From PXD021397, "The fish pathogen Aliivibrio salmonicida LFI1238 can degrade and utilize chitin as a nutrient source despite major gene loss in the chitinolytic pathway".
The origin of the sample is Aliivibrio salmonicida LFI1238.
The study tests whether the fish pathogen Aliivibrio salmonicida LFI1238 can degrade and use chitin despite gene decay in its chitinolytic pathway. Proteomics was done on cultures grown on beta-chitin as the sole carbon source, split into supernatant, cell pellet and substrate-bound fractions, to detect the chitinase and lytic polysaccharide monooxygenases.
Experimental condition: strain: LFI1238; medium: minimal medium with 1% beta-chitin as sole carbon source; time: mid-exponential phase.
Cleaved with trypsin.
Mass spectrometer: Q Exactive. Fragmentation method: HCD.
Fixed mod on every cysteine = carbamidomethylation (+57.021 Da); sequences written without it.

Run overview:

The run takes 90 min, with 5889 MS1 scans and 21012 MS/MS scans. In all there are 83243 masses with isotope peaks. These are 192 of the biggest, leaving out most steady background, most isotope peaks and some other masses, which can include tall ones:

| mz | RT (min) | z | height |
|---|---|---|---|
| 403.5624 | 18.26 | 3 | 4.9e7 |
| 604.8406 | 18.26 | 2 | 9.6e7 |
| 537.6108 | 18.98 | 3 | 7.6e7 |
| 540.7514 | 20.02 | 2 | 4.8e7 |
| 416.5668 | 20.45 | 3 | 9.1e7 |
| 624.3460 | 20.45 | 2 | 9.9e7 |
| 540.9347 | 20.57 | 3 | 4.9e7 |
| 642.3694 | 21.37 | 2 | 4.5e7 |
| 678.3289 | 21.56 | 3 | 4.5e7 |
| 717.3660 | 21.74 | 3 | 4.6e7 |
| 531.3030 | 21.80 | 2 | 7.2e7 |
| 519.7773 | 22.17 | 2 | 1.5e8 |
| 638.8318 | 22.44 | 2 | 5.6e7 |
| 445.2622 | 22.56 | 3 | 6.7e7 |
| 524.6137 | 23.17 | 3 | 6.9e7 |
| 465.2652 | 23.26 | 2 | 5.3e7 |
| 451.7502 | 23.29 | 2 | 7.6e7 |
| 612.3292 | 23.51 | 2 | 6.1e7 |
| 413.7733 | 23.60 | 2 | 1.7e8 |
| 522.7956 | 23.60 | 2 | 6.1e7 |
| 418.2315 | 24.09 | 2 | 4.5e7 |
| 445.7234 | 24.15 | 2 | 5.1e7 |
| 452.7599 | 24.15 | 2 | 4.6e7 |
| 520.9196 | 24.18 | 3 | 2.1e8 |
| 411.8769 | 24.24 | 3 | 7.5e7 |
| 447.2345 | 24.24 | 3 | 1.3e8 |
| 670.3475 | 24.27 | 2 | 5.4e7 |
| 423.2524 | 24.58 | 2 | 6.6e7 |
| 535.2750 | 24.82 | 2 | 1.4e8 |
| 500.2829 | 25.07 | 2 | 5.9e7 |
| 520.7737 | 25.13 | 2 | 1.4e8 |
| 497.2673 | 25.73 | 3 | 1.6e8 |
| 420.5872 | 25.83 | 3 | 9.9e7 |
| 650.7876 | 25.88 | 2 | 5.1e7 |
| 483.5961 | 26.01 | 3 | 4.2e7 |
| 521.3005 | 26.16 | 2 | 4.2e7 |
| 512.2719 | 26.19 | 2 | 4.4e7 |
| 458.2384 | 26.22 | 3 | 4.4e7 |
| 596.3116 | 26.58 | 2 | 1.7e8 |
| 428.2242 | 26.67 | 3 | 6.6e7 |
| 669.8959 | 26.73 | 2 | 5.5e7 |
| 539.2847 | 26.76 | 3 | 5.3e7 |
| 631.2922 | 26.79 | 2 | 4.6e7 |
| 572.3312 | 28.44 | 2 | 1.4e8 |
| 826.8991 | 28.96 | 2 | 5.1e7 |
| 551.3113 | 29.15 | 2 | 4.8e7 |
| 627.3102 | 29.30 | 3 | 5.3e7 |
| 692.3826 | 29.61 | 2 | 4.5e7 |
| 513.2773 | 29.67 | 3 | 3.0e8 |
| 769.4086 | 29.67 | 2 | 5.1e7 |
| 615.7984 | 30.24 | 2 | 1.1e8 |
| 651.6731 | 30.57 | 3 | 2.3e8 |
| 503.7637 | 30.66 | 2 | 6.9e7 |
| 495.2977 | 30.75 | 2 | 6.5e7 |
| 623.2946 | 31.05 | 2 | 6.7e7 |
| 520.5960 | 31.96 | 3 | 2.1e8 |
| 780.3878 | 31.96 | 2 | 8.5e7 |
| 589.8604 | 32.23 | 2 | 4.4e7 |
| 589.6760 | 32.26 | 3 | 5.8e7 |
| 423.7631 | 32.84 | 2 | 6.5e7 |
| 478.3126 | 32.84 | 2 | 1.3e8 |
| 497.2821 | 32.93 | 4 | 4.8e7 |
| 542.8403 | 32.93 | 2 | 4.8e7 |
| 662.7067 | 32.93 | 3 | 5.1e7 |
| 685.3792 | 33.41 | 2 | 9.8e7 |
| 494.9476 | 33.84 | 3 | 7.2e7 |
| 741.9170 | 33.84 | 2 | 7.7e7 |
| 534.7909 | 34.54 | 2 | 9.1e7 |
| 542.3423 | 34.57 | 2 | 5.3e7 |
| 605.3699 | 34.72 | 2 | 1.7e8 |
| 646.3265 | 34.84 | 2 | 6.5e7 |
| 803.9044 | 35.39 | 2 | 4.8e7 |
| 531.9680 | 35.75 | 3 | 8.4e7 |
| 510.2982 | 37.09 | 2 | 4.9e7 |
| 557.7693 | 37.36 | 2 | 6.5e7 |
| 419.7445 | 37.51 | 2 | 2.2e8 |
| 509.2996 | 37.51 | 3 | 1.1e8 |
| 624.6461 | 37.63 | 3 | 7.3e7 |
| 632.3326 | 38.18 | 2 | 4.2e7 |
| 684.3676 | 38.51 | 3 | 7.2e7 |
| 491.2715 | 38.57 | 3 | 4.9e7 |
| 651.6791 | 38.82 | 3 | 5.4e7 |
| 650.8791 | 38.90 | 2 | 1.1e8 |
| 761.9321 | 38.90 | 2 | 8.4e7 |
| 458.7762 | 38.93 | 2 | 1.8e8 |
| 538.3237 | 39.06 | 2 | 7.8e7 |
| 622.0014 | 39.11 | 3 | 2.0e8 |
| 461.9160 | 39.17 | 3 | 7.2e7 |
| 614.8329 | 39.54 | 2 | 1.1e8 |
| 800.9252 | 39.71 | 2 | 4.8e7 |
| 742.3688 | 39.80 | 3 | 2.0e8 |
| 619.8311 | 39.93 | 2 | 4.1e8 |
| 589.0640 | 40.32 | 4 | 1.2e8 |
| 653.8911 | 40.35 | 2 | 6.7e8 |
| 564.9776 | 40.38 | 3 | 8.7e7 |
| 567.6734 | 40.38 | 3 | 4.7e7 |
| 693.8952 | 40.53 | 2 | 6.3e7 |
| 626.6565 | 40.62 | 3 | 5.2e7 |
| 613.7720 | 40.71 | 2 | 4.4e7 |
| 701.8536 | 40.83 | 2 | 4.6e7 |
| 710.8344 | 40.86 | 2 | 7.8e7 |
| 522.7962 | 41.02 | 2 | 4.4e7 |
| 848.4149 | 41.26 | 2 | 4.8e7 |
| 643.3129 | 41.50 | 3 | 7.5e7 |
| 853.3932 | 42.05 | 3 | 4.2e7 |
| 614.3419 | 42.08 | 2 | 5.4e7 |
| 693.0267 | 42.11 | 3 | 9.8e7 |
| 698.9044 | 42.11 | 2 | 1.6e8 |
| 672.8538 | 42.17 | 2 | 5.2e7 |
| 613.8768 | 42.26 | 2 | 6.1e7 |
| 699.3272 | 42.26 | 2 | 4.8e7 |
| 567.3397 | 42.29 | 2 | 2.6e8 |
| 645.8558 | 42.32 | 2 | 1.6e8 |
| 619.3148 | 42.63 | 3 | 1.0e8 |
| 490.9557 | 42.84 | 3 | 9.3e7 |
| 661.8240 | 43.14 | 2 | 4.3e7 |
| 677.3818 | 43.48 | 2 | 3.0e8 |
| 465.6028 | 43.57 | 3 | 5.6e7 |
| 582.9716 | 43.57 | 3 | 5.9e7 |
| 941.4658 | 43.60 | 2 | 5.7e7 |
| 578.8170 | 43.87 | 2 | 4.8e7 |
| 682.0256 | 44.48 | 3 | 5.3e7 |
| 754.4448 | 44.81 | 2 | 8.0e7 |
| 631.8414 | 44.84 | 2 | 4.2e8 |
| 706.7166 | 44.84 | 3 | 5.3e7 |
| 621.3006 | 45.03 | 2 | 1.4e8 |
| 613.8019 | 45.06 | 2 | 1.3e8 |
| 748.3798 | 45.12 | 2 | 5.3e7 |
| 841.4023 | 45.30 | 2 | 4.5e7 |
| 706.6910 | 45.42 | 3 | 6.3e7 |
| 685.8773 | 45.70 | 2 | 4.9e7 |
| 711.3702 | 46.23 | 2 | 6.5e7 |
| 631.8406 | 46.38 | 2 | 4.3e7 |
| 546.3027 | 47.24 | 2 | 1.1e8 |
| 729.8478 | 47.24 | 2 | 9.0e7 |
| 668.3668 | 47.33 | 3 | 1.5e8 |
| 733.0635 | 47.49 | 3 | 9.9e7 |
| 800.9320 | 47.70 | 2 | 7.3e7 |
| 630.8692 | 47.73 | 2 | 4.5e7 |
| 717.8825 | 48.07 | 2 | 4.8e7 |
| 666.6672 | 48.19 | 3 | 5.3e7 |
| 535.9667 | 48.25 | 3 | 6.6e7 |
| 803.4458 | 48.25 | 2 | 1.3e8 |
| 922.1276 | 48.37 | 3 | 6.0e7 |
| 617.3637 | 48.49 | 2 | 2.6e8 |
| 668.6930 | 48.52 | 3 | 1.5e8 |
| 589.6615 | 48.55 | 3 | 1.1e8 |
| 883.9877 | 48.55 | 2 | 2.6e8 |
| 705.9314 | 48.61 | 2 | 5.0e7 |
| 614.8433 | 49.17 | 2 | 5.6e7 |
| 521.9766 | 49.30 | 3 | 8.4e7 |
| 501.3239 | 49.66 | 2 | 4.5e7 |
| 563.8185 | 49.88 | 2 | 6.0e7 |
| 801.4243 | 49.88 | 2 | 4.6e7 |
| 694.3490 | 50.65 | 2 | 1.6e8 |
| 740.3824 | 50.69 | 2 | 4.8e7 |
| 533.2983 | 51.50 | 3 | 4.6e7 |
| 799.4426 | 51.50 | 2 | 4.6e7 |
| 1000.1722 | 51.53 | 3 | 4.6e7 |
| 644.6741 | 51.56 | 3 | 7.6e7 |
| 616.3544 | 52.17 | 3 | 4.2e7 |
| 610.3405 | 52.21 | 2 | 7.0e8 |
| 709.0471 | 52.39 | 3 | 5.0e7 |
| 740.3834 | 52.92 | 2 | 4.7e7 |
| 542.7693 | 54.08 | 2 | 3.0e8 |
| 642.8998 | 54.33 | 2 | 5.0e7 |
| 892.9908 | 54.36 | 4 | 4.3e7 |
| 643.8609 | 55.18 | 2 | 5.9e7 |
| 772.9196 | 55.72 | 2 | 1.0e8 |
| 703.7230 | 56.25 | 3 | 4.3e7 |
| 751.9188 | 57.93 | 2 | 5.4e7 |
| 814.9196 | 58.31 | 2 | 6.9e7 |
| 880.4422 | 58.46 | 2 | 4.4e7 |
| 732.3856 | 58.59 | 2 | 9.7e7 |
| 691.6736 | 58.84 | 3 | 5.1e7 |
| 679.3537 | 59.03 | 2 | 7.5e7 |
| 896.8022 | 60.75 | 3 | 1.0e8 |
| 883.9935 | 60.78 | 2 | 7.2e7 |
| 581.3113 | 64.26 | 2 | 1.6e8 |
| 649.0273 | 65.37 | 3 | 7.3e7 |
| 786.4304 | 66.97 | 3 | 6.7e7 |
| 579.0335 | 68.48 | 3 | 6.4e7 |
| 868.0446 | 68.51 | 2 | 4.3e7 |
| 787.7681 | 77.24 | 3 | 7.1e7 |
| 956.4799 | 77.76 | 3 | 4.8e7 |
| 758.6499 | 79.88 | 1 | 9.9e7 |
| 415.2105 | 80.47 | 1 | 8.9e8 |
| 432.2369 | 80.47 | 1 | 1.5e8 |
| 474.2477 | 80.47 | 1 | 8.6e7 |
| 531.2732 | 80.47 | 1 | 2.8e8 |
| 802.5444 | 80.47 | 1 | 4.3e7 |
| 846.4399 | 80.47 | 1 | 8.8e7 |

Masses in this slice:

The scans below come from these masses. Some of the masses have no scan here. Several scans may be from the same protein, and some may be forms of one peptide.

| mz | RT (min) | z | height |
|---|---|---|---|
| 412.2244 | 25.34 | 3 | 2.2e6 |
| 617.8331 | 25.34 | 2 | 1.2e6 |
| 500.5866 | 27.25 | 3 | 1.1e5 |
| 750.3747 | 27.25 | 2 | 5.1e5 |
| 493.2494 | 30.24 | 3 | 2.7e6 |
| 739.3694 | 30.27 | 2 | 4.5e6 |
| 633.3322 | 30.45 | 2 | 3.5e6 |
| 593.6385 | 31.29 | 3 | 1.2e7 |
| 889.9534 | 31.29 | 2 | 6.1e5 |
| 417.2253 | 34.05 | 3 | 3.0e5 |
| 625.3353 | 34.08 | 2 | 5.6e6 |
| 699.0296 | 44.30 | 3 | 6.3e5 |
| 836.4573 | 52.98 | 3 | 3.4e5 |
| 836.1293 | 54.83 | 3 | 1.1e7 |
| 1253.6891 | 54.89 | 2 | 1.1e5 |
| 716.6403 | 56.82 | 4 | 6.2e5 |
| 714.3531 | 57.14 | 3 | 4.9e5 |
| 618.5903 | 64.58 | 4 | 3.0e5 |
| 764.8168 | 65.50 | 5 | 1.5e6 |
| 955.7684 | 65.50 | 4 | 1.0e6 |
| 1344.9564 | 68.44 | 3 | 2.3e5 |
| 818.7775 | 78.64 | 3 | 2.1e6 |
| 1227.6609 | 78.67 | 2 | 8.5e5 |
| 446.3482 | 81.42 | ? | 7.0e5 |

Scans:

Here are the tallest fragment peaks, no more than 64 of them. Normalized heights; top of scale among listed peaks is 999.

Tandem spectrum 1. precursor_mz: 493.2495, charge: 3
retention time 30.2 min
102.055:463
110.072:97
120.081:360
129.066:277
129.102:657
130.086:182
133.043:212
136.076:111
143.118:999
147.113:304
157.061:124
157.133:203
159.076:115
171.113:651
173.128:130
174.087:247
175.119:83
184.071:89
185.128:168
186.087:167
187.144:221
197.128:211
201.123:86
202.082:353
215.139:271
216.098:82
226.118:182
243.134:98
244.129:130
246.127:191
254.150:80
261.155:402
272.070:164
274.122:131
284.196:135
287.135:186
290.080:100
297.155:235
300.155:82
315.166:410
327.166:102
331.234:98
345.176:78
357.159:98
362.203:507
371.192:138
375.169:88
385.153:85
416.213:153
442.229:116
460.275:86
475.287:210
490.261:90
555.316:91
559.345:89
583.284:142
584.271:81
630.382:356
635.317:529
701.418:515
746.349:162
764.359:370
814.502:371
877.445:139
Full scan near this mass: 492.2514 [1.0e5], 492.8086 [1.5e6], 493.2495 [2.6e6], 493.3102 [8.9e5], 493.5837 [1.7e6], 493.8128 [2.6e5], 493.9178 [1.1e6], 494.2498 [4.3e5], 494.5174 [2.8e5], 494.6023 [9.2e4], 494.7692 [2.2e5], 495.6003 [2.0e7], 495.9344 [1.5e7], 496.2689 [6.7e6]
Identified fragments: imm E at 102.055; y1-H2O+ at 129.102; y1-NH3+ at 130.086; imm C(cam) at 133.043; y1+ at 147.113; a2+ at 174.087; b2-H2O+ at 184.071; b2+ at 202.082; y2-NH3+ at 244.129; y2+ at 261.155; TGQ internal at 287.135; b3-H2O+ at 297.155; b3+ at 315.166; y3-NH3+ at 345.176; CLT-H2O internal at 357.159; y3+ at 362.203; QIE internal at 371.192; CLT internal at 375.169; b4+ at 416.213; y4+ at 475.287; b6-H2O+ at 583.284; b6-NH3+ at 584.271; y5+ at 635.317; y6-H2O+ at 746.349; y6+ at 764.359; y7+ at 877.445
Best match: NSITGQIECLTNK
ID confidence: very strong, 99%
From: 2,3,4,5-tetrahydropyridine-2,6-dicarboxylate N-succinyltransferase (dapD, B6EGE4)
Probably mixed in: AVIAAVEALK, charge 2, m/z 492.81; its peaks: b2+ at 171.113; b3+ at 284.196; y3+ at 331.234; y4+ at 460.275; y5+ at 559.345; y6+ at 630.382; y7+ at 701.418; y8+ at 814.502

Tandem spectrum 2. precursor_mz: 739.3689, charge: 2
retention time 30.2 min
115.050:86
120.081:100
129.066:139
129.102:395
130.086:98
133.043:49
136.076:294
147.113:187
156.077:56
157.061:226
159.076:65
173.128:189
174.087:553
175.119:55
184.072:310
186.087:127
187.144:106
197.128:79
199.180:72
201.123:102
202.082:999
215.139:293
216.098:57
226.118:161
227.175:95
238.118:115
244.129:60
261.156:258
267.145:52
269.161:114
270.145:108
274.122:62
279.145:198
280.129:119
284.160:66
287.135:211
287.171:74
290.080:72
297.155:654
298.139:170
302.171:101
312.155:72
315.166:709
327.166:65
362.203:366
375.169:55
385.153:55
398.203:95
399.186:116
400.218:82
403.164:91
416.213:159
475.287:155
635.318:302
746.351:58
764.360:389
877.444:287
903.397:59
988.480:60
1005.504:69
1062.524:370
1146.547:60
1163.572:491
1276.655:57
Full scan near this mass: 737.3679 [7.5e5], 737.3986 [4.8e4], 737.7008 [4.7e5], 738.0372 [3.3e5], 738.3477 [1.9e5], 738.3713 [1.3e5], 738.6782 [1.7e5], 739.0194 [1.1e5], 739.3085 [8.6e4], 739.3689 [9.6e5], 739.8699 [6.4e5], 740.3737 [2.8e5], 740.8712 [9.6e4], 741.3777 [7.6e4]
The same neutral mass as scan 1, in a different charge state and at about the same time. Recurring here: that scan's b4+, y1+, y2+, y3+, y4+, y5+, y6+ and y7+.
Identified fragments: y1-H2O+ at 129.102; y1-NH3+ at 130.086; imm C(cam) at 133.043; y1+ at 147.113; TG internal at 159.076; SI-CO internal at 173.128; a2+ at 174.087; b2-H2O+ at 184.072; GQ internal at 186.087; IT-CO internal at 187.144; IT-H2O internal at 197.128; SI internal at 201.123; b2+ at 202.082; IT internal at 215.139; TN internal at 216.098; y2-NH3+ at 244.129; y2+ at 261.156; CL internal at 274.122; SIT-H2O internal at 284.160; TGQ internal at 287.135; a3+ at 287.171; EC internal at 290.080; b3-H2O+ at 297.155; b3-NH3+ at 298.139; SIT internal at 302.171; b3+ at 315.166; y3+ at 362.203; CLT internal at 375.169; IEC-H2O internal at 385.153; b4-H2O+ at 398.203; b4-NH3+ at 399.186; ITGQ internal at 400.218; IEC internal at 403.164; b4+ at 416.213; y4+ at 475.287; y5+ at 635.318; y6-H2O+ at 746.351; y6+ at 764.360; y7+ at 877.444; y8-NH3+ at 988.480; y8+ at 1005.504; y9+ at 1062.524; y10-NH3+ at 1146.547; y10+ at 1163.572; y11+ at 1276.655
Best match: NSITGQIECLTNK
ID confidence: very strong, 99%
From: 2,3,4,5-tetrahydropyridine-2,6-dicarboxylate N-succinyltransferase (dapD, B6EGE4)

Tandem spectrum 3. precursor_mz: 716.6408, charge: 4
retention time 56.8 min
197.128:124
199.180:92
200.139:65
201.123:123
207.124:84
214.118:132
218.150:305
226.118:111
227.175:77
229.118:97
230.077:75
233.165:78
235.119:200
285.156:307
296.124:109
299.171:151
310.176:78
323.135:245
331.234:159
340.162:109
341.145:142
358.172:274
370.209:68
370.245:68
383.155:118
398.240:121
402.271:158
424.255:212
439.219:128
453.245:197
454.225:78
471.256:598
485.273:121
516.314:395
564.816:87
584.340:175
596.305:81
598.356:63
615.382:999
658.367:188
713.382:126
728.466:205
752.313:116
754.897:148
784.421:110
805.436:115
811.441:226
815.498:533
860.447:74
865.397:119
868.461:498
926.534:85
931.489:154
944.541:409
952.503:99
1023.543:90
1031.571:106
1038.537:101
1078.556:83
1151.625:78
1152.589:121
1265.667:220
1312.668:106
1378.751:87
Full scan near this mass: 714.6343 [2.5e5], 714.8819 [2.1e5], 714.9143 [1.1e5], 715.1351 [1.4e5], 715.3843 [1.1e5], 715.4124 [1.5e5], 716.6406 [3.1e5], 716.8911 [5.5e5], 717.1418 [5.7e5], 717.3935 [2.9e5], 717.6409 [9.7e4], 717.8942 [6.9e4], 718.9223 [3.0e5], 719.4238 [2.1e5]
Identified fragments: PV internal at 197.128; II-CO internal at 199.180; y2-H2O+ at 200.139; y2-NH3+ at 201.123; PH-CO internal at 207.124; VN internal at 214.118; y2+ at 218.150; II internal at 227.175; b2+ at 230.077; PH internal at 235.119; VNA internal at 285.156; NAI internal at 299.171; y3+ at 331.234; b3-H2O+ at 340.162; b3-NH3+ at 341.145; b3+ at 358.172; NAIA internal at 370.209; LVNA internal at 398.240; y4+ at 402.271; PVLN internal at 424.255; b4-H2O+ at 453.245; b4-NH3+ at 454.225; b4+ at 471.256; y5+ at 516.314; y11++ at 564.816; b5+ at 584.340; y6-NH3+ at 598.356; y6+ at 615.382; PHPVLN internal at 658.367; b6+ at 713.382; y7+ at 728.466; b13++ at 754.897; b7+ at 784.421; b14++ at 811.441; y8+ at 815.498; b15++ at 868.461; y9-H2O+ at 926.534; b8+ at 931.489; y9+ at 944.541; y10+ at 1031.571; b9+ at 1078.556; b11+ at 1312.668
Best match: DNKIIEAFFPHPVLNPSESLVNAIAK
ID confidence: very strong, 99%
From: 2,3,4,5-tetrahydropyridine-2,6-dicarboxylate N-succinyltransferase (dapD, B6EGE4)

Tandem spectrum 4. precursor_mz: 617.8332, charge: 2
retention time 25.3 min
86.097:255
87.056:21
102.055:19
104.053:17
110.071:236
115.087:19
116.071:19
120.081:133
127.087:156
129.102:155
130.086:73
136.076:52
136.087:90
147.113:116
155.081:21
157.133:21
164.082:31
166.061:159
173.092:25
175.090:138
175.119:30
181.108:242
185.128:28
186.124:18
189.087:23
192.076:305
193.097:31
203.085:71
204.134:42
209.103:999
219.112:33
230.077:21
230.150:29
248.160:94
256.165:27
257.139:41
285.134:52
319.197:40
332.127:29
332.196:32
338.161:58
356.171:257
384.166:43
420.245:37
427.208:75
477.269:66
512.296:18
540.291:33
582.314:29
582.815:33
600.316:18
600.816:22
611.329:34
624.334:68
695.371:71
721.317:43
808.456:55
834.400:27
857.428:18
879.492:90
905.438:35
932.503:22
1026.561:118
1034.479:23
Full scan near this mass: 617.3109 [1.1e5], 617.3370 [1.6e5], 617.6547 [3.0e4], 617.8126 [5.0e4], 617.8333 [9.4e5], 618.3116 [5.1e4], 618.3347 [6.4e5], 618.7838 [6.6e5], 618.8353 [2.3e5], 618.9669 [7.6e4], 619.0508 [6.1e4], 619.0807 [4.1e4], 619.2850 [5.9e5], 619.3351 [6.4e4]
Identified fragments: imm L/I at 86.097; imm H at 110.071; imm F at 120.081; y1-H2O+ at 129.102; y1-NH3+ at 130.086; y1+ at 147.113; TA-H2O internal at 155.081; AL-CO internal at 157.133; TA internal at 173.092; a2+ at 181.108; AL internal at 185.128; b2+ at 209.103; FA internal at 219.112; y2-H2O+ at 230.150; y2+ at 248.160; ALA internal at 256.165; HF-CO internal at 257.139; HF internal at 285.134; y3+ at 319.197; FAL internal at 332.196; b3-H2O+ at 338.161; b3+ at 356.171; y4+ at 420.245; b4+ at 427.208; y5+ at 477.269; a5+ at 512.296; b5+ at 540.291; y11++ at 582.314; y11++ M+1 at 582.815; b6+ at 611.329; y6+ at 624.334; y7+ at 695.371; y8+ at 808.456; y9+ at 879.492; y10+ at 1026.561
Best match: AHFALAFGTATK
ID confidence: very strong, 99%
From: 2,3,4,5-tetrahydropyridine-2,6-dicarboxylate N-succinyltransferase (dapD, B6EGE4)

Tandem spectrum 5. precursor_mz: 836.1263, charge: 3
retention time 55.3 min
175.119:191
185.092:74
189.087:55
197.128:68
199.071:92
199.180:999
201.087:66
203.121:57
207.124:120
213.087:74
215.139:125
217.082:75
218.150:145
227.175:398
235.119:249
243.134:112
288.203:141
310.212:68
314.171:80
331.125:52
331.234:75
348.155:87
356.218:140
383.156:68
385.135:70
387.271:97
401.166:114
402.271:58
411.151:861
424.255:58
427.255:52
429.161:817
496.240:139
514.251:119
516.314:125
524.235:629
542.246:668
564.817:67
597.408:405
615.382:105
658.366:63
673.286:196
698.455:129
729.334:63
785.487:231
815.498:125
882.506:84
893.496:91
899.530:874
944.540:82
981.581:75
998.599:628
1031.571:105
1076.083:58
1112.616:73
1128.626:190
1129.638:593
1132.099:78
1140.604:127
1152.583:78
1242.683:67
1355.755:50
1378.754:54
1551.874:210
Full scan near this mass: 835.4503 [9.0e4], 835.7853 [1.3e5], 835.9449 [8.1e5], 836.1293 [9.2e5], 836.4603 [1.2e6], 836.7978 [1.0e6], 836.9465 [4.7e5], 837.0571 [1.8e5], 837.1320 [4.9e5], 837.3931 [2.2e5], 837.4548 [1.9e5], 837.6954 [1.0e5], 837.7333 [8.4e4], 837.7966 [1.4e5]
Against scan 3, this peptide measures about 357.18 Da lighter. The peaks in common include that scan's y3+, y4+, y5+, y6+, y8+, y9+, y10+ and y11++. Shifted by that mass: that scan's b7+ to 427.255 (b4+ here).
Identified fragments: a2+ at 199.180; y2+ at 218.150; b2+ at 227.175; PVL internal at 310.212; IEA internal at 314.171; y3+ at 331.234; EAF internal at 348.155; b3+ at 356.218; PSES internal at 401.166; y4+ at 402.271; PVLN internal at 424.255; b4+ at 427.255; PSESL internal at 514.251; y5+ at 516.314; y11++ at 564.817; y6+ at 615.382; PHPVLN internal at 658.366; y8+ at 815.498; y17++ at 893.496; y9+ at 944.540; y10+ at 1031.571; y20++ at 1076.083; y11+ at 1128.626; y21-NH3++ at 1132.099; y21++ at 1140.604; y13+ at 1355.755; b12+ at 1378.754; y15+ at 1551.874
Best match: IIEAFFPHPVLNPSESLVNAIAK
ID confidence: very strong, 99%
From: 2,3,4,5-tetrahydropyridine-2,6-dicarboxylate N-succinyltransferase (dapD, B6EGE4)

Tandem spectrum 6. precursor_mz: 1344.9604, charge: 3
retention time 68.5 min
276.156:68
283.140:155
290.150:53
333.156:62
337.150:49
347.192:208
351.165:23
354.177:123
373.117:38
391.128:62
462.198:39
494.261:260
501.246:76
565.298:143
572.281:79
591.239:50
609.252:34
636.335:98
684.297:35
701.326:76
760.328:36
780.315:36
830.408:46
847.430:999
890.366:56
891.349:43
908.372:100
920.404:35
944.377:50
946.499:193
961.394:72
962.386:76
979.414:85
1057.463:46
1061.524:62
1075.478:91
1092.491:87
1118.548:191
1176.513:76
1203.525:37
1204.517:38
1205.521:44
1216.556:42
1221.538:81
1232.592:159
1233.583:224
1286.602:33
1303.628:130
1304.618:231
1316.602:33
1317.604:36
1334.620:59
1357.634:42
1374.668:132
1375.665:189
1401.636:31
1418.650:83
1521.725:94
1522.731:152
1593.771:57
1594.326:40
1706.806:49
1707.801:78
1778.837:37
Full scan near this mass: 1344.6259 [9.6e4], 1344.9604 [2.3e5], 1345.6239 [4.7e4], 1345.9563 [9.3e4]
Identified fragments: y2+ at 276.156; PNA internal at 283.140; AFA internal at 290.150; NAF internal at 333.156; y3+ at 347.192; PNAA internal at 354.177; CTE-H2O internal at 373.117; CTE internal at 391.128; b5-H2O+ at 462.198; y4+ at 494.261; PNAAF internal at 501.246; y5+ at 565.298; PNAAFA internal at 572.281; b6-H2O+ at 591.239; b6+ at 609.252; y6+ at 636.335; b8+ at 780.315; y8-NH3+ at 830.408; y8+ at 847.430; b9-H2O+ at 890.366; b9-NH3+ at 891.349; b9+ at 908.372; y9+ at 946.499; b10-H2O+ at 961.394; b10-NH3+ at 962.386; b10+ at 979.414; y10+ at 1061.524; b11-NH3+ at 1075.478; b11+ at 1092.491; y11+ at 1118.548; b12-H2O+ at 1203.525; b12-NH3+ at 1204.517; b12-NH3+ M+1 at 1205.521; b12+ at 1221.538; y12+ at 1232.592; y13-NH3+ at 1286.602; y13+ at 1303.628; b13-H2O+ at 1316.602; b13-NH3+ at 1317.604; b13+ at 1334.620; y14-NH3+ at 1357.634; y14+ at 1374.668; y14+ M+1 at 1375.665; b14-NH3+ at 1418.650; y15+ at 1521.725; y15+ M+1 at 1522.731; y17+ at 1706.806; y17+ M+1 at 1707.801
Best match: ASGYTEGNQAIEITSEVCTELANAFAANGDVPNAAFAEK via the M+2 peak
ID confidence: weak, 60%
Competing matches: ASGYTEGNQAIEITSEVCTELAN(+0.98)AFAANGDVPNAAFAEK via the M+1 peak (very weak, 20%); ASGYTEGNQAIEITSEVCTELANAFAAN(+0.98)GDVPNAAFAEK via the M+1 peak (very weak, 15%)
The extra dalton could be deamidation or an isotope peak.
From: 2,3,4,5-tetrahydropyridine-2,6-dicarboxylate N-succinyltransferase (dapD, B6EGE4)

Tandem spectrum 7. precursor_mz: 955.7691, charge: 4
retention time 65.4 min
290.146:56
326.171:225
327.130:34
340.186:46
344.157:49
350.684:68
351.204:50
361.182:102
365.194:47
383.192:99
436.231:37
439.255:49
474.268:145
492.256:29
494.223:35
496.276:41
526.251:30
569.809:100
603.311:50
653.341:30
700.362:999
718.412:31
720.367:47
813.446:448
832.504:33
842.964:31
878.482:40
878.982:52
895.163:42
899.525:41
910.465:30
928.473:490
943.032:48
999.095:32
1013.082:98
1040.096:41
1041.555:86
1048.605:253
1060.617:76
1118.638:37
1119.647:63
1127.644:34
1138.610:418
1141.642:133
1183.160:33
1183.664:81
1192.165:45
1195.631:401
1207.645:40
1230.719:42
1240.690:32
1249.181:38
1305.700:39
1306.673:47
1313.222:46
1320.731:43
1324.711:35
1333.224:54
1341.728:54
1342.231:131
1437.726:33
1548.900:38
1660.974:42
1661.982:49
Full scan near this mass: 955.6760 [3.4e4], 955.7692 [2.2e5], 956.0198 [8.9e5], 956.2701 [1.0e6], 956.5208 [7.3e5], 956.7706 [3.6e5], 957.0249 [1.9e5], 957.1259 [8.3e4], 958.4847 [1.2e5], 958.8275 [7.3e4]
Identified fragments: y2+ at 290.146; PID internal at 326.171; LPE internal at 340.186; y3-NH3+ at 344.157; y6++ at 350.684; y3+ at 361.182; LHN internal at 365.194; GPID internal at 383.192; HNIA internal at 436.231; PIDL internal at 439.255; y4+ at 474.268; PHGTV internal at 492.256; PELAD internal at 526.251; y10++ at 569.809; y5+ at 603.311; y12-H2O++ at 653.341; y6+ at 700.362; y7+ at 813.446; b8+ at 832.504; b17++ at 899.525; y8-H2O+ at 910.465; y8+ at 928.473; b19++ at 1013.082; b20-NH3++ at 1040.096; y9+ at 1041.555; b20++ at 1048.605; b10+ at 1060.617; y10+ at 1138.610; b21++ at 1141.642; b22-H2O++ at 1183.160; b22-NH3++ at 1183.664; b22++ at 1192.165; y11+ at 1195.631; b12+ at 1230.719; b23++ at 1249.181; y12-NH3+ at 1306.673; b24++ at 1313.222; b25-NH3++ at 1333.224; b25++ at 1341.728; b25++ M+1 at 1342.231; y13+ at 1437.726; b16+ at 1660.974; b16+ M+1 at 1661.982
Best match: LVKPHGTVLDGIFGLLHNIAWTNQGPIDLPELADR
ID confidence: very strong, 99%
From: 2,3,4,5-tetrahydropyridine-2,6-dicarboxylate N-succinyltransferase (dapD, B6EGE4)

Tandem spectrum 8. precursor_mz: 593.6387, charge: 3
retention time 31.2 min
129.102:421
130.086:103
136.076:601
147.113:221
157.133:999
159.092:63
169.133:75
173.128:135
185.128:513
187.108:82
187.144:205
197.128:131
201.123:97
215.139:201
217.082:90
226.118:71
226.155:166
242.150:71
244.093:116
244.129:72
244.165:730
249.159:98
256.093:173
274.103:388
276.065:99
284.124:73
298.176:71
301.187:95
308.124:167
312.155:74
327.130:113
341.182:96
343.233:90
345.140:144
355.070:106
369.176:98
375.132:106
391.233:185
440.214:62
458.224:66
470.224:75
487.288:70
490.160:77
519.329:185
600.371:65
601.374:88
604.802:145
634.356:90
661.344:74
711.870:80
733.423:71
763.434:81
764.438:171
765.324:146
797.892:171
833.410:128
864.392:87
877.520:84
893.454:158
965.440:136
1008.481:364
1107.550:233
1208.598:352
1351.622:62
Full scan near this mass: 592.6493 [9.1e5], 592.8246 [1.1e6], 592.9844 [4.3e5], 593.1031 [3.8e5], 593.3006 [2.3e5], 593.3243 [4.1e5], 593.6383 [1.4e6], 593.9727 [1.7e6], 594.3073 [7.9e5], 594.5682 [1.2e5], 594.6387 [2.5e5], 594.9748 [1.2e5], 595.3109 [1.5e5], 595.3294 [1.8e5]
Identified fragments: y1-H2O+ at 129.102; y1-NH3+ at 130.086; y1+ at 147.113; a2+ at 157.133; TV-CO internal at 173.128; b2+ at 185.128; TL-CO internal at 187.144; TL-H2O internal at 197.128; TV internal at 201.123; TL internal at 215.139; DT internal at 217.082; y2-H2O+ at 226.155; b3+ at 242.150; AGD internal at 244.093; DK internal at 244.129; y2+ at 244.165; GDT-H2O internal at 256.093; GDT internal at 274.103; DC internal at 276.065; AGDT internal at 345.140; VDC internal at 375.132; y3+ at 391.233; b5-H2O+ at 440.214; b5+ at 458.224; DCVD internal at 490.160; y4+ at 519.329; y10++ at 604.802; y5+ at 634.356; y11++ at 661.344; y12++ at 711.870; y6+ at 733.423; y14++ at 797.892; y15++ at 833.410; y7+ at 893.454; y8+ at 1008.481; y9+ at 1107.550; y10+ at 1208.598
Best match: LAGDTLTVDCVDKFPK
ID confidence: very strong, 99%
From: 2,3,4,5-tetrahydropyridine-2,6-dicarboxylate N-succinyltransferase (dapD, B6EGE4)

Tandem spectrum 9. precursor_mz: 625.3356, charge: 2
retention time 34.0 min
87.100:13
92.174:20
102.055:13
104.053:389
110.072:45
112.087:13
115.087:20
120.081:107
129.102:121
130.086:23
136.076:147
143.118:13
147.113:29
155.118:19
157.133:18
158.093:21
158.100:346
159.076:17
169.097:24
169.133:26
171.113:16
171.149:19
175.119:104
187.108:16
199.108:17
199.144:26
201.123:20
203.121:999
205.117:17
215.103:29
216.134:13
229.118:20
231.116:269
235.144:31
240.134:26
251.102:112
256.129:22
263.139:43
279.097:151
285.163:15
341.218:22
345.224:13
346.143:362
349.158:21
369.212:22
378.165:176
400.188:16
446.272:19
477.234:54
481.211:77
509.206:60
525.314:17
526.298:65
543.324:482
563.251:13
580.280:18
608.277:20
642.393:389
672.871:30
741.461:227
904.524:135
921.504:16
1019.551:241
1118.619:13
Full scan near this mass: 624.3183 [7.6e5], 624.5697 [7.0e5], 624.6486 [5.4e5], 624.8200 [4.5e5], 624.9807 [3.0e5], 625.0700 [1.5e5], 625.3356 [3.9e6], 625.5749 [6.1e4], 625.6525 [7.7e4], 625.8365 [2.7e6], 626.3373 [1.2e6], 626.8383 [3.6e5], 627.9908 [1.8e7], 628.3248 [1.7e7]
Identified fragments: imm M at 104.053; imm R-NH3 at 112.087; imm Y at 136.076; GI-CO internal at 143.118; y1-NH3+ at 158.093; TG internal at 159.076; GI internal at 171.113; VV-CO internal at 171.149; y1+ at 175.119; VD-CO internal at 187.108; PT internal at 199.108; VV internal at 199.144; a2+ at 203.121; VD internal at 215.103; b2+ at 231.116; YV-CO internal at 235.144; DY-CO internal at 251.102; PTG internal at 256.129; YV internal at 263.139; DY internal at 279.097; y3+ at 345.224; b3+ at 346.143; PTGI internal at 369.212; VDY internal at 378.165; y4+ at 446.272; VDYV internal at 477.234; a4+ at 481.211; b4+ at 509.206; y5-H2O+ at 525.314; y5-NH3+ at 526.298; y5+ at 543.324; a5+ at 580.280; b5+ at 608.277; y6+ at 642.393; y7+ at 741.461; y8+ at 904.524; y9+ at 1019.551; y10+ at 1118.619
Best match: MVDYVVPTGIR
ID confidence: very strong, 99%
From: 2,3,4,5-tetrahydropyridine-2,6-dicarboxylate N-succinyltransferase (dapD, B6EGE4)

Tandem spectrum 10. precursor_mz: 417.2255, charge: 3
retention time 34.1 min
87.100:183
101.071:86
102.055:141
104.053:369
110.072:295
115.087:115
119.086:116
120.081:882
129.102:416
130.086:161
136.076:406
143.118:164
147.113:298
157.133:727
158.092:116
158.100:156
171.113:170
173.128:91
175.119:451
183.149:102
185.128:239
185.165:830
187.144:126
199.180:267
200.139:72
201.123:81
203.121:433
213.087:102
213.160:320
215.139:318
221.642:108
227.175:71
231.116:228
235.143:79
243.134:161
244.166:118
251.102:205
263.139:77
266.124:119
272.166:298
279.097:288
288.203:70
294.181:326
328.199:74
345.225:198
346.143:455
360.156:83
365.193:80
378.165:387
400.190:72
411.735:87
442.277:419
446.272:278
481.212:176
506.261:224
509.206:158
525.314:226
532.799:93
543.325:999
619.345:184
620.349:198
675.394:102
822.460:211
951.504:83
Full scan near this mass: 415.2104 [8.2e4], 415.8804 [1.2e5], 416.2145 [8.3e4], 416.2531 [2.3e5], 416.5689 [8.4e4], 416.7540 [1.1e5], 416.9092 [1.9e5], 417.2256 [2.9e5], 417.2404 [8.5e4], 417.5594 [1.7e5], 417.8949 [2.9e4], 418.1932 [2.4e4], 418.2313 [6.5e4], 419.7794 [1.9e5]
The same neutral mass as scan 9, in a different charge state and at about the same time. The peaks in common include scan 9's b2+, b3+, b4+, y1+, y3+, y4+ and y5+.
Identified fragments: imm M at 104.053; imm Y at 136.076; y1-NH3+ at 158.092; y1+ at 175.119; a2+ at 203.121; b2+ at 231.116; y5++ at 272.166; y2+ at 288.203; y3-NH3+ at 328.199; y3+ at 345.225; b3+ at 346.143; VDY internal at 378.165; y4+ at 446.272; a4+ at 481.212; b4+ at 509.206; y5-H2O+ at 525.314; y5+ at 543.325
Best match: MVDYVVPTGIR
ID confidence: very strong, 99%
From: 2,3,4,5-tetrahydropyridine-2,6-dicarboxylate N-succinyltransferase (dapD, B6EGE4)

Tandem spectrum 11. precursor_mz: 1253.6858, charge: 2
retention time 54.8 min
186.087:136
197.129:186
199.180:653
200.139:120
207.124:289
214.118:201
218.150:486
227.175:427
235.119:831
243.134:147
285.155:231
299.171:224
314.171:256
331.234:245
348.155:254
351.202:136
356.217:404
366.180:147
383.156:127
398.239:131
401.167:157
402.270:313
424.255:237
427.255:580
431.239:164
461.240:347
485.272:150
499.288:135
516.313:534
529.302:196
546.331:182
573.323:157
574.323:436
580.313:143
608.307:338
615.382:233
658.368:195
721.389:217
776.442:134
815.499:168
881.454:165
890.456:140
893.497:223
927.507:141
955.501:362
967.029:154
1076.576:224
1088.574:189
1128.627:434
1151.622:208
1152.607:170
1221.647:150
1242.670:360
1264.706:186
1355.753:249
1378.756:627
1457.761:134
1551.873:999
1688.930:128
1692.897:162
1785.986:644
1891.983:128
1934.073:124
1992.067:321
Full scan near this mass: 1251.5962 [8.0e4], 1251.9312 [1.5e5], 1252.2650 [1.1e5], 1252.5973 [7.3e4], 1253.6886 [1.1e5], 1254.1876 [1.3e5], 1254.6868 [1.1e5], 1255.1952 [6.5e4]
The same neutral mass as scan 5, at another charge. Recurring here: that scan's y4+, y5+, y6+, y8+, y11+, y13+, y15+ and y17++.
Identified fragments: NA internal at 186.087; PV internal at 197.129; a2+ at 199.180; y2-H2O+ at 200.139; PH-CO internal at 207.124; VN internal at 214.118; y2+ at 218.150; b2+ at 227.175; PH internal at 235.119; IE internal at 243.134; VNA internal at 285.155; NAI internal at 299.171; IEA internal at 314.171; y3+ at 331.234; EAF internal at 348.155; b3+ at 356.217; AFF internal at 366.180; LVNA internal at 398.239; PSES internal at 401.167; y4+ at 402.270; PVLN internal at 424.255; b4+ at 427.255; PHPV internal at 431.239; IEAF internal at 461.240; y5-NH3+ at 499.288; y5+ at 516.313; a5+ at 546.331; b5+ at 574.323; y6+ at 615.382; PHPVLN internal at 658.368; b6+ at 721.389; y15++ at 776.442; y8+ at 815.499; y17++ at 893.497; y9-NH3+ at 927.507; b8+ at 955.501; y18++ at 967.029; b20++ at 1088.574; y11+ at 1128.627; b10+ at 1151.622; y12+ at 1242.670; b11+ at 1264.706; y13+ at 1355.753; b12+ at 1378.756; y15+ at 1551.873; y16+ at 1688.930; y17+ at 1785.986; b17+ at 1891.983
Best match: IIEAFFPHPVLNPSESLVNAIAK
ID confidence: very strong, 99%
From: 2,3,4,5-tetrahydropyridine-2,6-dicarboxylate N-succinyltransferase (dapD, B6EGE4)

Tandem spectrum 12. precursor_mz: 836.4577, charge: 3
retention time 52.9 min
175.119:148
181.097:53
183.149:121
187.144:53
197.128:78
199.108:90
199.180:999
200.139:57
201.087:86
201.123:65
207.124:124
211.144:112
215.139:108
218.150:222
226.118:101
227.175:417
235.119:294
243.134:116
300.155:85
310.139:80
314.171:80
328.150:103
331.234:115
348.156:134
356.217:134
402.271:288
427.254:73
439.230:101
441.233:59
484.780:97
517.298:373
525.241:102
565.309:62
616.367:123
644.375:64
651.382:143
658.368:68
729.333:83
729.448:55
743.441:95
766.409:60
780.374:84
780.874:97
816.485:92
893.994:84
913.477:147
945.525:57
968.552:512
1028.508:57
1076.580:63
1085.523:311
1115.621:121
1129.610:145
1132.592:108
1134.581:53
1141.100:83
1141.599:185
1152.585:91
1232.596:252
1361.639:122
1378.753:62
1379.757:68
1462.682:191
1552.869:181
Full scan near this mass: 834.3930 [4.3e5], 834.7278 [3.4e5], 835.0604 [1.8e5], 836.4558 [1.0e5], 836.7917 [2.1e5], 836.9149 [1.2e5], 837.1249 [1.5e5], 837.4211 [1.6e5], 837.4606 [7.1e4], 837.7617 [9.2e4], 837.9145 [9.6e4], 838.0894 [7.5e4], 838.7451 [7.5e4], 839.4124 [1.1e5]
Compared with scan 5, the neutral mass is about 0.99 Da heavier. Shared peaks include that scan's b2+, b3+, b4+, b12+, y2+, y3+ and y4+. Shifted by that mass: scan 5's y5+ to 517.298, y6+ to 616.367, y8+ to 816.485, y9+ to 945.525, y11+ to 1129.610.
Identified fragments: PV internal at 197.128; a2+ at 199.180; y2-H2O+ at 200.139; EA internal at 201.087; y2-NH3+ at 201.123; PH-CO internal at 207.124; IE-CO internal at 215.139; y2+ at 218.150; b2+ at 227.175; PH internal at 235.119; IE internal at 243.134; N(+0.98)AI internal at 300.155; IEA internal at 314.171; y3+ at 331.234; EAF internal at 348.156; b3+ at 356.217; y4+ at 402.271; b4+ at 427.254; y5+ at 517.298; y11++ at 565.309; y6+ at 616.367; PHPVLN internal at 658.368; y7+ at 729.448; y8+ at 816.485; y17++ at 893.994; y9+ at 945.525; y20++ at 1076.580; y11+ at 1129.610; y21-NH3++ at 1132.592; y21++ at 1141.100; y21++ M+1 at 1141.599; b12+ at 1378.753; b12+ M+1 at 1379.757; y15+ at 1552.869
Best match: IIEAFFPHPVLNPSESLVN(+0.98)AIAK
ID confidence: very strong, 99%
From: 2,3,4,5-tetrahydropyridine-2,6-dicarboxylate N-succinyltransferase (dapD, B6EGE4)

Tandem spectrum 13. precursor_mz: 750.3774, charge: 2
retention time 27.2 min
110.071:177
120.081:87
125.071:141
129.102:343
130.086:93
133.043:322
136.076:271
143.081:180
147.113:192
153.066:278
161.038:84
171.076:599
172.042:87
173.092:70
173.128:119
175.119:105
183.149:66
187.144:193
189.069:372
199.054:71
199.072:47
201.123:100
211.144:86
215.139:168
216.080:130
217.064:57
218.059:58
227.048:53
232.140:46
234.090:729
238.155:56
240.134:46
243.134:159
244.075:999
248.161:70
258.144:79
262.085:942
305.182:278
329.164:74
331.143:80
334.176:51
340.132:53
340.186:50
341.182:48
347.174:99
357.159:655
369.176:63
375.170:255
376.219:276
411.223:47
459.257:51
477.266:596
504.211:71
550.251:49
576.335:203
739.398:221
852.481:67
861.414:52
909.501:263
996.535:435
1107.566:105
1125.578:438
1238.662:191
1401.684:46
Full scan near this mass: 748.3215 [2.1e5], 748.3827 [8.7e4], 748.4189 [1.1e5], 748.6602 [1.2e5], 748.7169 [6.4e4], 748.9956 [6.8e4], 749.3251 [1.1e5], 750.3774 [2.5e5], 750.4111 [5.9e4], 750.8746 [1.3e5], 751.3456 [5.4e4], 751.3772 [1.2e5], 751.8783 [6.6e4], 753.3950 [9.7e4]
Identified fragments: y1-H2O+ at 129.102; y1-NH3+ at 130.086; a1+ at 133.043; imm Y at 136.076; y1+ at 147.113; TA internal at 173.092; VT-CO internal at 173.128; TI-CO internal at 187.144; VT internal at 201.123; TI internal at 215.139; a2+ at 234.090; SGL-H2O internal at 240.134; IE internal at 243.134; b2-H2O+ at 244.075; y2+ at 248.161; SGL internal at 258.144; b2+ at 262.085; y3+ at 305.182; GLY internal at 334.176; a3+ at 347.174; b3-H2O+ at 357.159; b3+ at 375.170; y4+ at 376.219; y5-H2O+ at 459.257; y5+ at 477.266; b4+ at 504.211; y6+ at 576.335; y7+ at 739.398; y8+ at 852.481; y9+ at 909.501; y10+ at 996.535; y11-H2O+ at 1107.566; y11+ at 1125.578; y12+ at 1238.662
Best match: CTIESGLYVTAGTK
ID confidence: very strong, 99%
From: 2,3,4,5-tetrahydropyridine-2,6-dicarboxylate N-succinyltransferase (dapD, B6EGE4)

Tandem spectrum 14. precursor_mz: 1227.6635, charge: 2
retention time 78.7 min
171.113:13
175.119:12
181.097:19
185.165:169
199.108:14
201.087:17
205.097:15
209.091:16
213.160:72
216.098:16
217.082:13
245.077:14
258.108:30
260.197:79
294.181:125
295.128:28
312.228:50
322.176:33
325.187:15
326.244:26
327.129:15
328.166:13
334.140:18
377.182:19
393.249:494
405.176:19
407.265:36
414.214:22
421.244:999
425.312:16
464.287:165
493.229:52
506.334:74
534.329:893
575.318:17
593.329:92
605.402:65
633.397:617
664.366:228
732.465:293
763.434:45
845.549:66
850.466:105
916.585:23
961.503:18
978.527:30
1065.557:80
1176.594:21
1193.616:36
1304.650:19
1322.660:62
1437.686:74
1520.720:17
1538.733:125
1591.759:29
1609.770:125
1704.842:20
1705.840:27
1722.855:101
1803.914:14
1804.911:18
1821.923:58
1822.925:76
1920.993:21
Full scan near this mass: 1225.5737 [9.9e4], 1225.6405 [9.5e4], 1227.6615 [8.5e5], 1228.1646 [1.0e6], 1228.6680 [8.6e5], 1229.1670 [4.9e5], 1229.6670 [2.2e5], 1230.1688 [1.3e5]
Identified fragments: VA internal at 171.113; a2+ at 181.097; LV-CO internal at 185.165; AE internal at 201.087; GF internal at 205.097; b2+ at 209.091; LV internal at 213.160; QS internal at 216.098; TD internal at 217.082; DE internal at 245.077; EQ internal at 258.108; y2+ at 260.197; a3+ at 294.181; VLV internal at 312.228; b3+ at 322.176; LVL internal at 326.244; EGF internal at 334.140; a4+ at 393.249; AEGF internal at 405.176; y3+ at 407.265; b4+ at 421.244; LVLV internal at 425.312; y4+ at 464.287; a5+ at 506.334; b5+ at 534.329; y5-H2O+ at 575.318; y5+ at 593.329; a6+ at 605.402; b6+ at 633.397; y6+ at 664.366; b7+ at 732.465; y7+ at 763.434; b8+ at 845.549; y8+ at 850.466; b9+ at 916.585; y9-NH3+ at 961.503; y9+ at 978.527; y10+ at 1065.557; y11-NH3+ at 1176.594; y11+ at 1193.616; y12-H2O+ at 1304.650; y12+ at 1322.660; y13+ at 1437.686; y14-H2O+ at 1520.720; y14+ at 1538.733; y15-H2O+ at 1591.759; y15+ at 1609.770; y16-H2O+ at 1704.842; y16-NH3+ at 1705.840; y16+ at 1722.855; y17-H2O+ at 1803.914; y17-NH3+ at 1804.911; y17+ at 1821.923; y17+ M+1 at 1822.925; y18+ at 1920.993
Best match: (-17.03)-QPLVLVVLATDEQSQSVAEGFLK
ID confidence: very strong, 99%
From: 2,3,4,5-tetrahydropyridine-2,6-dicarboxylate N-succinyltransferase (dapD, B6EGE4)

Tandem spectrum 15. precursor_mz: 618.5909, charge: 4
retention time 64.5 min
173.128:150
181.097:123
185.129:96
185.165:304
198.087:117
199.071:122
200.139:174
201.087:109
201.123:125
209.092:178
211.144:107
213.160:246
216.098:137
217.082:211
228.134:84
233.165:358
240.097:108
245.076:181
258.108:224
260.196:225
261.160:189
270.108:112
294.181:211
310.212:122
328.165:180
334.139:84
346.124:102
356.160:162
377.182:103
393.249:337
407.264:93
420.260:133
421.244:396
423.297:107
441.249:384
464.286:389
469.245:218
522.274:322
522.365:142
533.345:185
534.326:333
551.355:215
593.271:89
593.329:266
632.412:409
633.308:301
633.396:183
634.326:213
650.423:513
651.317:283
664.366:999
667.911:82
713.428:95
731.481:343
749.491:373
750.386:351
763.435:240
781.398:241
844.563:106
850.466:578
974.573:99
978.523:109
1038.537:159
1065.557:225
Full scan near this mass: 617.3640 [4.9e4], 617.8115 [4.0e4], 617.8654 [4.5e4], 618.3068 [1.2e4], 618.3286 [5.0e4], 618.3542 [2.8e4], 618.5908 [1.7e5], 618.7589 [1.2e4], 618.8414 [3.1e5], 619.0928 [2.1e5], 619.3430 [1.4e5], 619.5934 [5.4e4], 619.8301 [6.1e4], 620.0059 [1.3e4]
Compared with scan 14, the neutral mass is about 17.02 Da heavier. Recurring here: scan 14's y3+, y4+, y5+, y6+, y7+, y8+, y9+ and y10+. Moved by the same mass: scan 14's b5+ to 551.355, b6+ to 650.423, b7+ to 749.491.
Identified fragments: LA internal at 185.129; LV-CO internal at 185.165; QS-H2O internal at 198.087; TD-H2O internal at 199.071; AE internal at 201.087; b2-NH3+ at 209.092; PL internal at 211.144; LV internal at 213.160; QS internal at 216.098; TD internal at 217.082; FL-CO internal at 233.165; EQ-H2O internal at 240.097; DE internal at 245.076; EQ internal at 258.108; y2+ at 260.196; FL internal at 261.160; PLV internal at 310.212; EGF internal at 334.139; TDE internal at 346.124; y3+ at 407.264; b4-H2O+ at 420.260; b4-NH3+ at 421.244; PLVL internal at 423.297; y4+ at 464.286; PLVLV internal at 522.365; b5-H2O+ at 533.345; b5-NH3+ at 534.326; b5+ at 551.355; y5+ at 593.329; b6-H2O+ at 632.412; b6-NH3+ at 633.396; b6+ at 650.423; y6+ at 664.366; b7-H2O+ at 731.481; b7+ at 749.491; y7+ at 763.435; b8-H2O+ at 844.563; y8+ at 850.466; y9+ at 978.523; y10+ at 1065.557
Best match: QPLVLVVLATDEQSQSVAEGFLK
ID confidence: very strong, 99%
From: 2,3,4,5-tetrahydropyridine-2,6-dicarboxylate N-succinyltransferase (dapD, B6EGE4)

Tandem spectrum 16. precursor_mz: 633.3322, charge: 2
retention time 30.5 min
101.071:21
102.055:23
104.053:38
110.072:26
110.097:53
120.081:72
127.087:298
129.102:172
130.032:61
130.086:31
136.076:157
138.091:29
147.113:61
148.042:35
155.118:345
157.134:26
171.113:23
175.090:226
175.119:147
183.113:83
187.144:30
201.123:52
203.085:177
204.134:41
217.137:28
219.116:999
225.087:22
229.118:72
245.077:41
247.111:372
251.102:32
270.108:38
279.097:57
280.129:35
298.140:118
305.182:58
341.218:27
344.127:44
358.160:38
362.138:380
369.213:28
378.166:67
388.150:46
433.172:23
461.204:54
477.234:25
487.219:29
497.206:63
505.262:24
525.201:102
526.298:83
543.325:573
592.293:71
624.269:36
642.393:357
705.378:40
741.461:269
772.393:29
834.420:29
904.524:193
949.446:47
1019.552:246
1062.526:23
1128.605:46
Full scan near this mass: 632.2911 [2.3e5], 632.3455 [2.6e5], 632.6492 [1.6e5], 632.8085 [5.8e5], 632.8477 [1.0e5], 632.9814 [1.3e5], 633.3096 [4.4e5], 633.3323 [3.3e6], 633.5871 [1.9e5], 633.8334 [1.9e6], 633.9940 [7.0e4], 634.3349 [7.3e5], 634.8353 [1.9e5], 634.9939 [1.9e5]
Against scan 9, this peptide measures about 15.99 Da heavier. The peaks in common include scan 9's y1+, y5+, y6+, y7+, y8+ and y9+. Moved by the same mass: that scan's b2+ to 247.111, b3+ to 362.138, b4+ to 525.201, b5+ to 624.269.
Identified fragments: imm M at 104.053; imm Y at 136.076; GI internal at 171.113; y1+ at 175.119; b2-CH4SO+ at 183.113; a2+ at 219.116; b2+ at 247.111; DY-CO internal at 251.102; DY internal at 279.097; b3-CH4SO+ at 298.140; b3-H2O+ at 344.127; b3+ at 362.138; PTGI internal at 369.213; VDY internal at 378.166; b4-CH4SO+ at 461.204; VDYV internal at 477.234; a4+ at 497.206; b4+ at 525.201; y5-NH3+ at 526.298; y5+ at 543.325; b5+ at 624.269; y6+ at 642.393; y7+ at 741.461; y8+ at 904.524; y9+ at 1019.552
Best match: M(+15.99)VDYVVPTGIR
ID confidence: very strong, 99%
From: 2,3,4,5-tetrahydropyridine-2,6-dicarboxylate N-succinyltransferase (dapD, B6EGE4)

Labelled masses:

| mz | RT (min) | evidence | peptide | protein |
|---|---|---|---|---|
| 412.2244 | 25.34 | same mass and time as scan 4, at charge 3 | AHFALAFGTATK | dapD |
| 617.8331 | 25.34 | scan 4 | AHFALAFGTATK | dapD |
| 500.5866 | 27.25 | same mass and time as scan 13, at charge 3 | CTIESGLYVTAGTK | dapD |
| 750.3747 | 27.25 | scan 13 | CTIESGLYVTAGTK | dapD |
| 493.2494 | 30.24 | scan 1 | NSITGQIECLTNK | dapD |
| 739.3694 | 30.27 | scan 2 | NSITGQIECLTNK | dapD |
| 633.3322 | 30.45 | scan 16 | M(+15.99)VDYVVPTGIR | dapD |
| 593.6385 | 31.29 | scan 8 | LAGDTLTVDCVDKFPK | dapD |
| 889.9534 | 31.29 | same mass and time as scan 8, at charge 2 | LAGDTLTVDCVDKFPK | dapD |
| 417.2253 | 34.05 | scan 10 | MVDYVVPTGIR | dapD |
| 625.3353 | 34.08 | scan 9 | MVDYVVPTGIR | dapD |
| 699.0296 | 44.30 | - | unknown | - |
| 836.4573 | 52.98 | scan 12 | IIEAFFPHPVLNPSESLVN(+0.98)AIAK | dapD |
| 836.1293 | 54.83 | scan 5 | IIEAFFPHPVLNPSESLVNAIAK | dapD |
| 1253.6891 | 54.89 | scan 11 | IIEAFFPHPVLNPSESLVNAIAK | dapD |
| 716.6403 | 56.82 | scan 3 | DNKIIEAFFPHPVLNPSESLVNAIAK | dapD |
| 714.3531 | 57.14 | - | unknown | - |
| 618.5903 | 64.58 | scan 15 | QPLVLVVLATDEQSQSVAEGFLK | dapD |
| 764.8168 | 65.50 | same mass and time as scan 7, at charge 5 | LVKPHGTVLDGIFGLLHNIAWTNQGPIDLPELADR | dapD |
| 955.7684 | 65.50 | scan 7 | LVKPHGTVLDGIFGLLHNIAWTNQGPIDLPELADR | dapD |
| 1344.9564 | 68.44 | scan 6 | ASGYTEGNQAIEITSEVCTELANAFAANGDVPNAAFAEK via the M+2 peak (uncertain) | dapD |
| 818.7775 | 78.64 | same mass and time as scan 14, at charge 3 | (-17.03)-QPLVLVVLATDEQSQSVAEGFLK | dapD |
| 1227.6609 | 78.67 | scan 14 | (-17.03)-QPLVLVVLATDEQSQSVAEGFLK | dapD |
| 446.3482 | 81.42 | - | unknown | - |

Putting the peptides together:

- Scans 1, 2, 3, 4, 5, 6, 7, 8, 9, 10, 11, 12, 13, 14, 15 and 16: 10 peptides of 2,3,4,5-tetrahydropyridine-2,6-dicarboxylate N-succinyltransferase (dapD, B6EGE4). These scans cover residues 9-20, 23-87, 93-115, 123-157, 163-189, 282-295 and 325-337 of its 350 residues.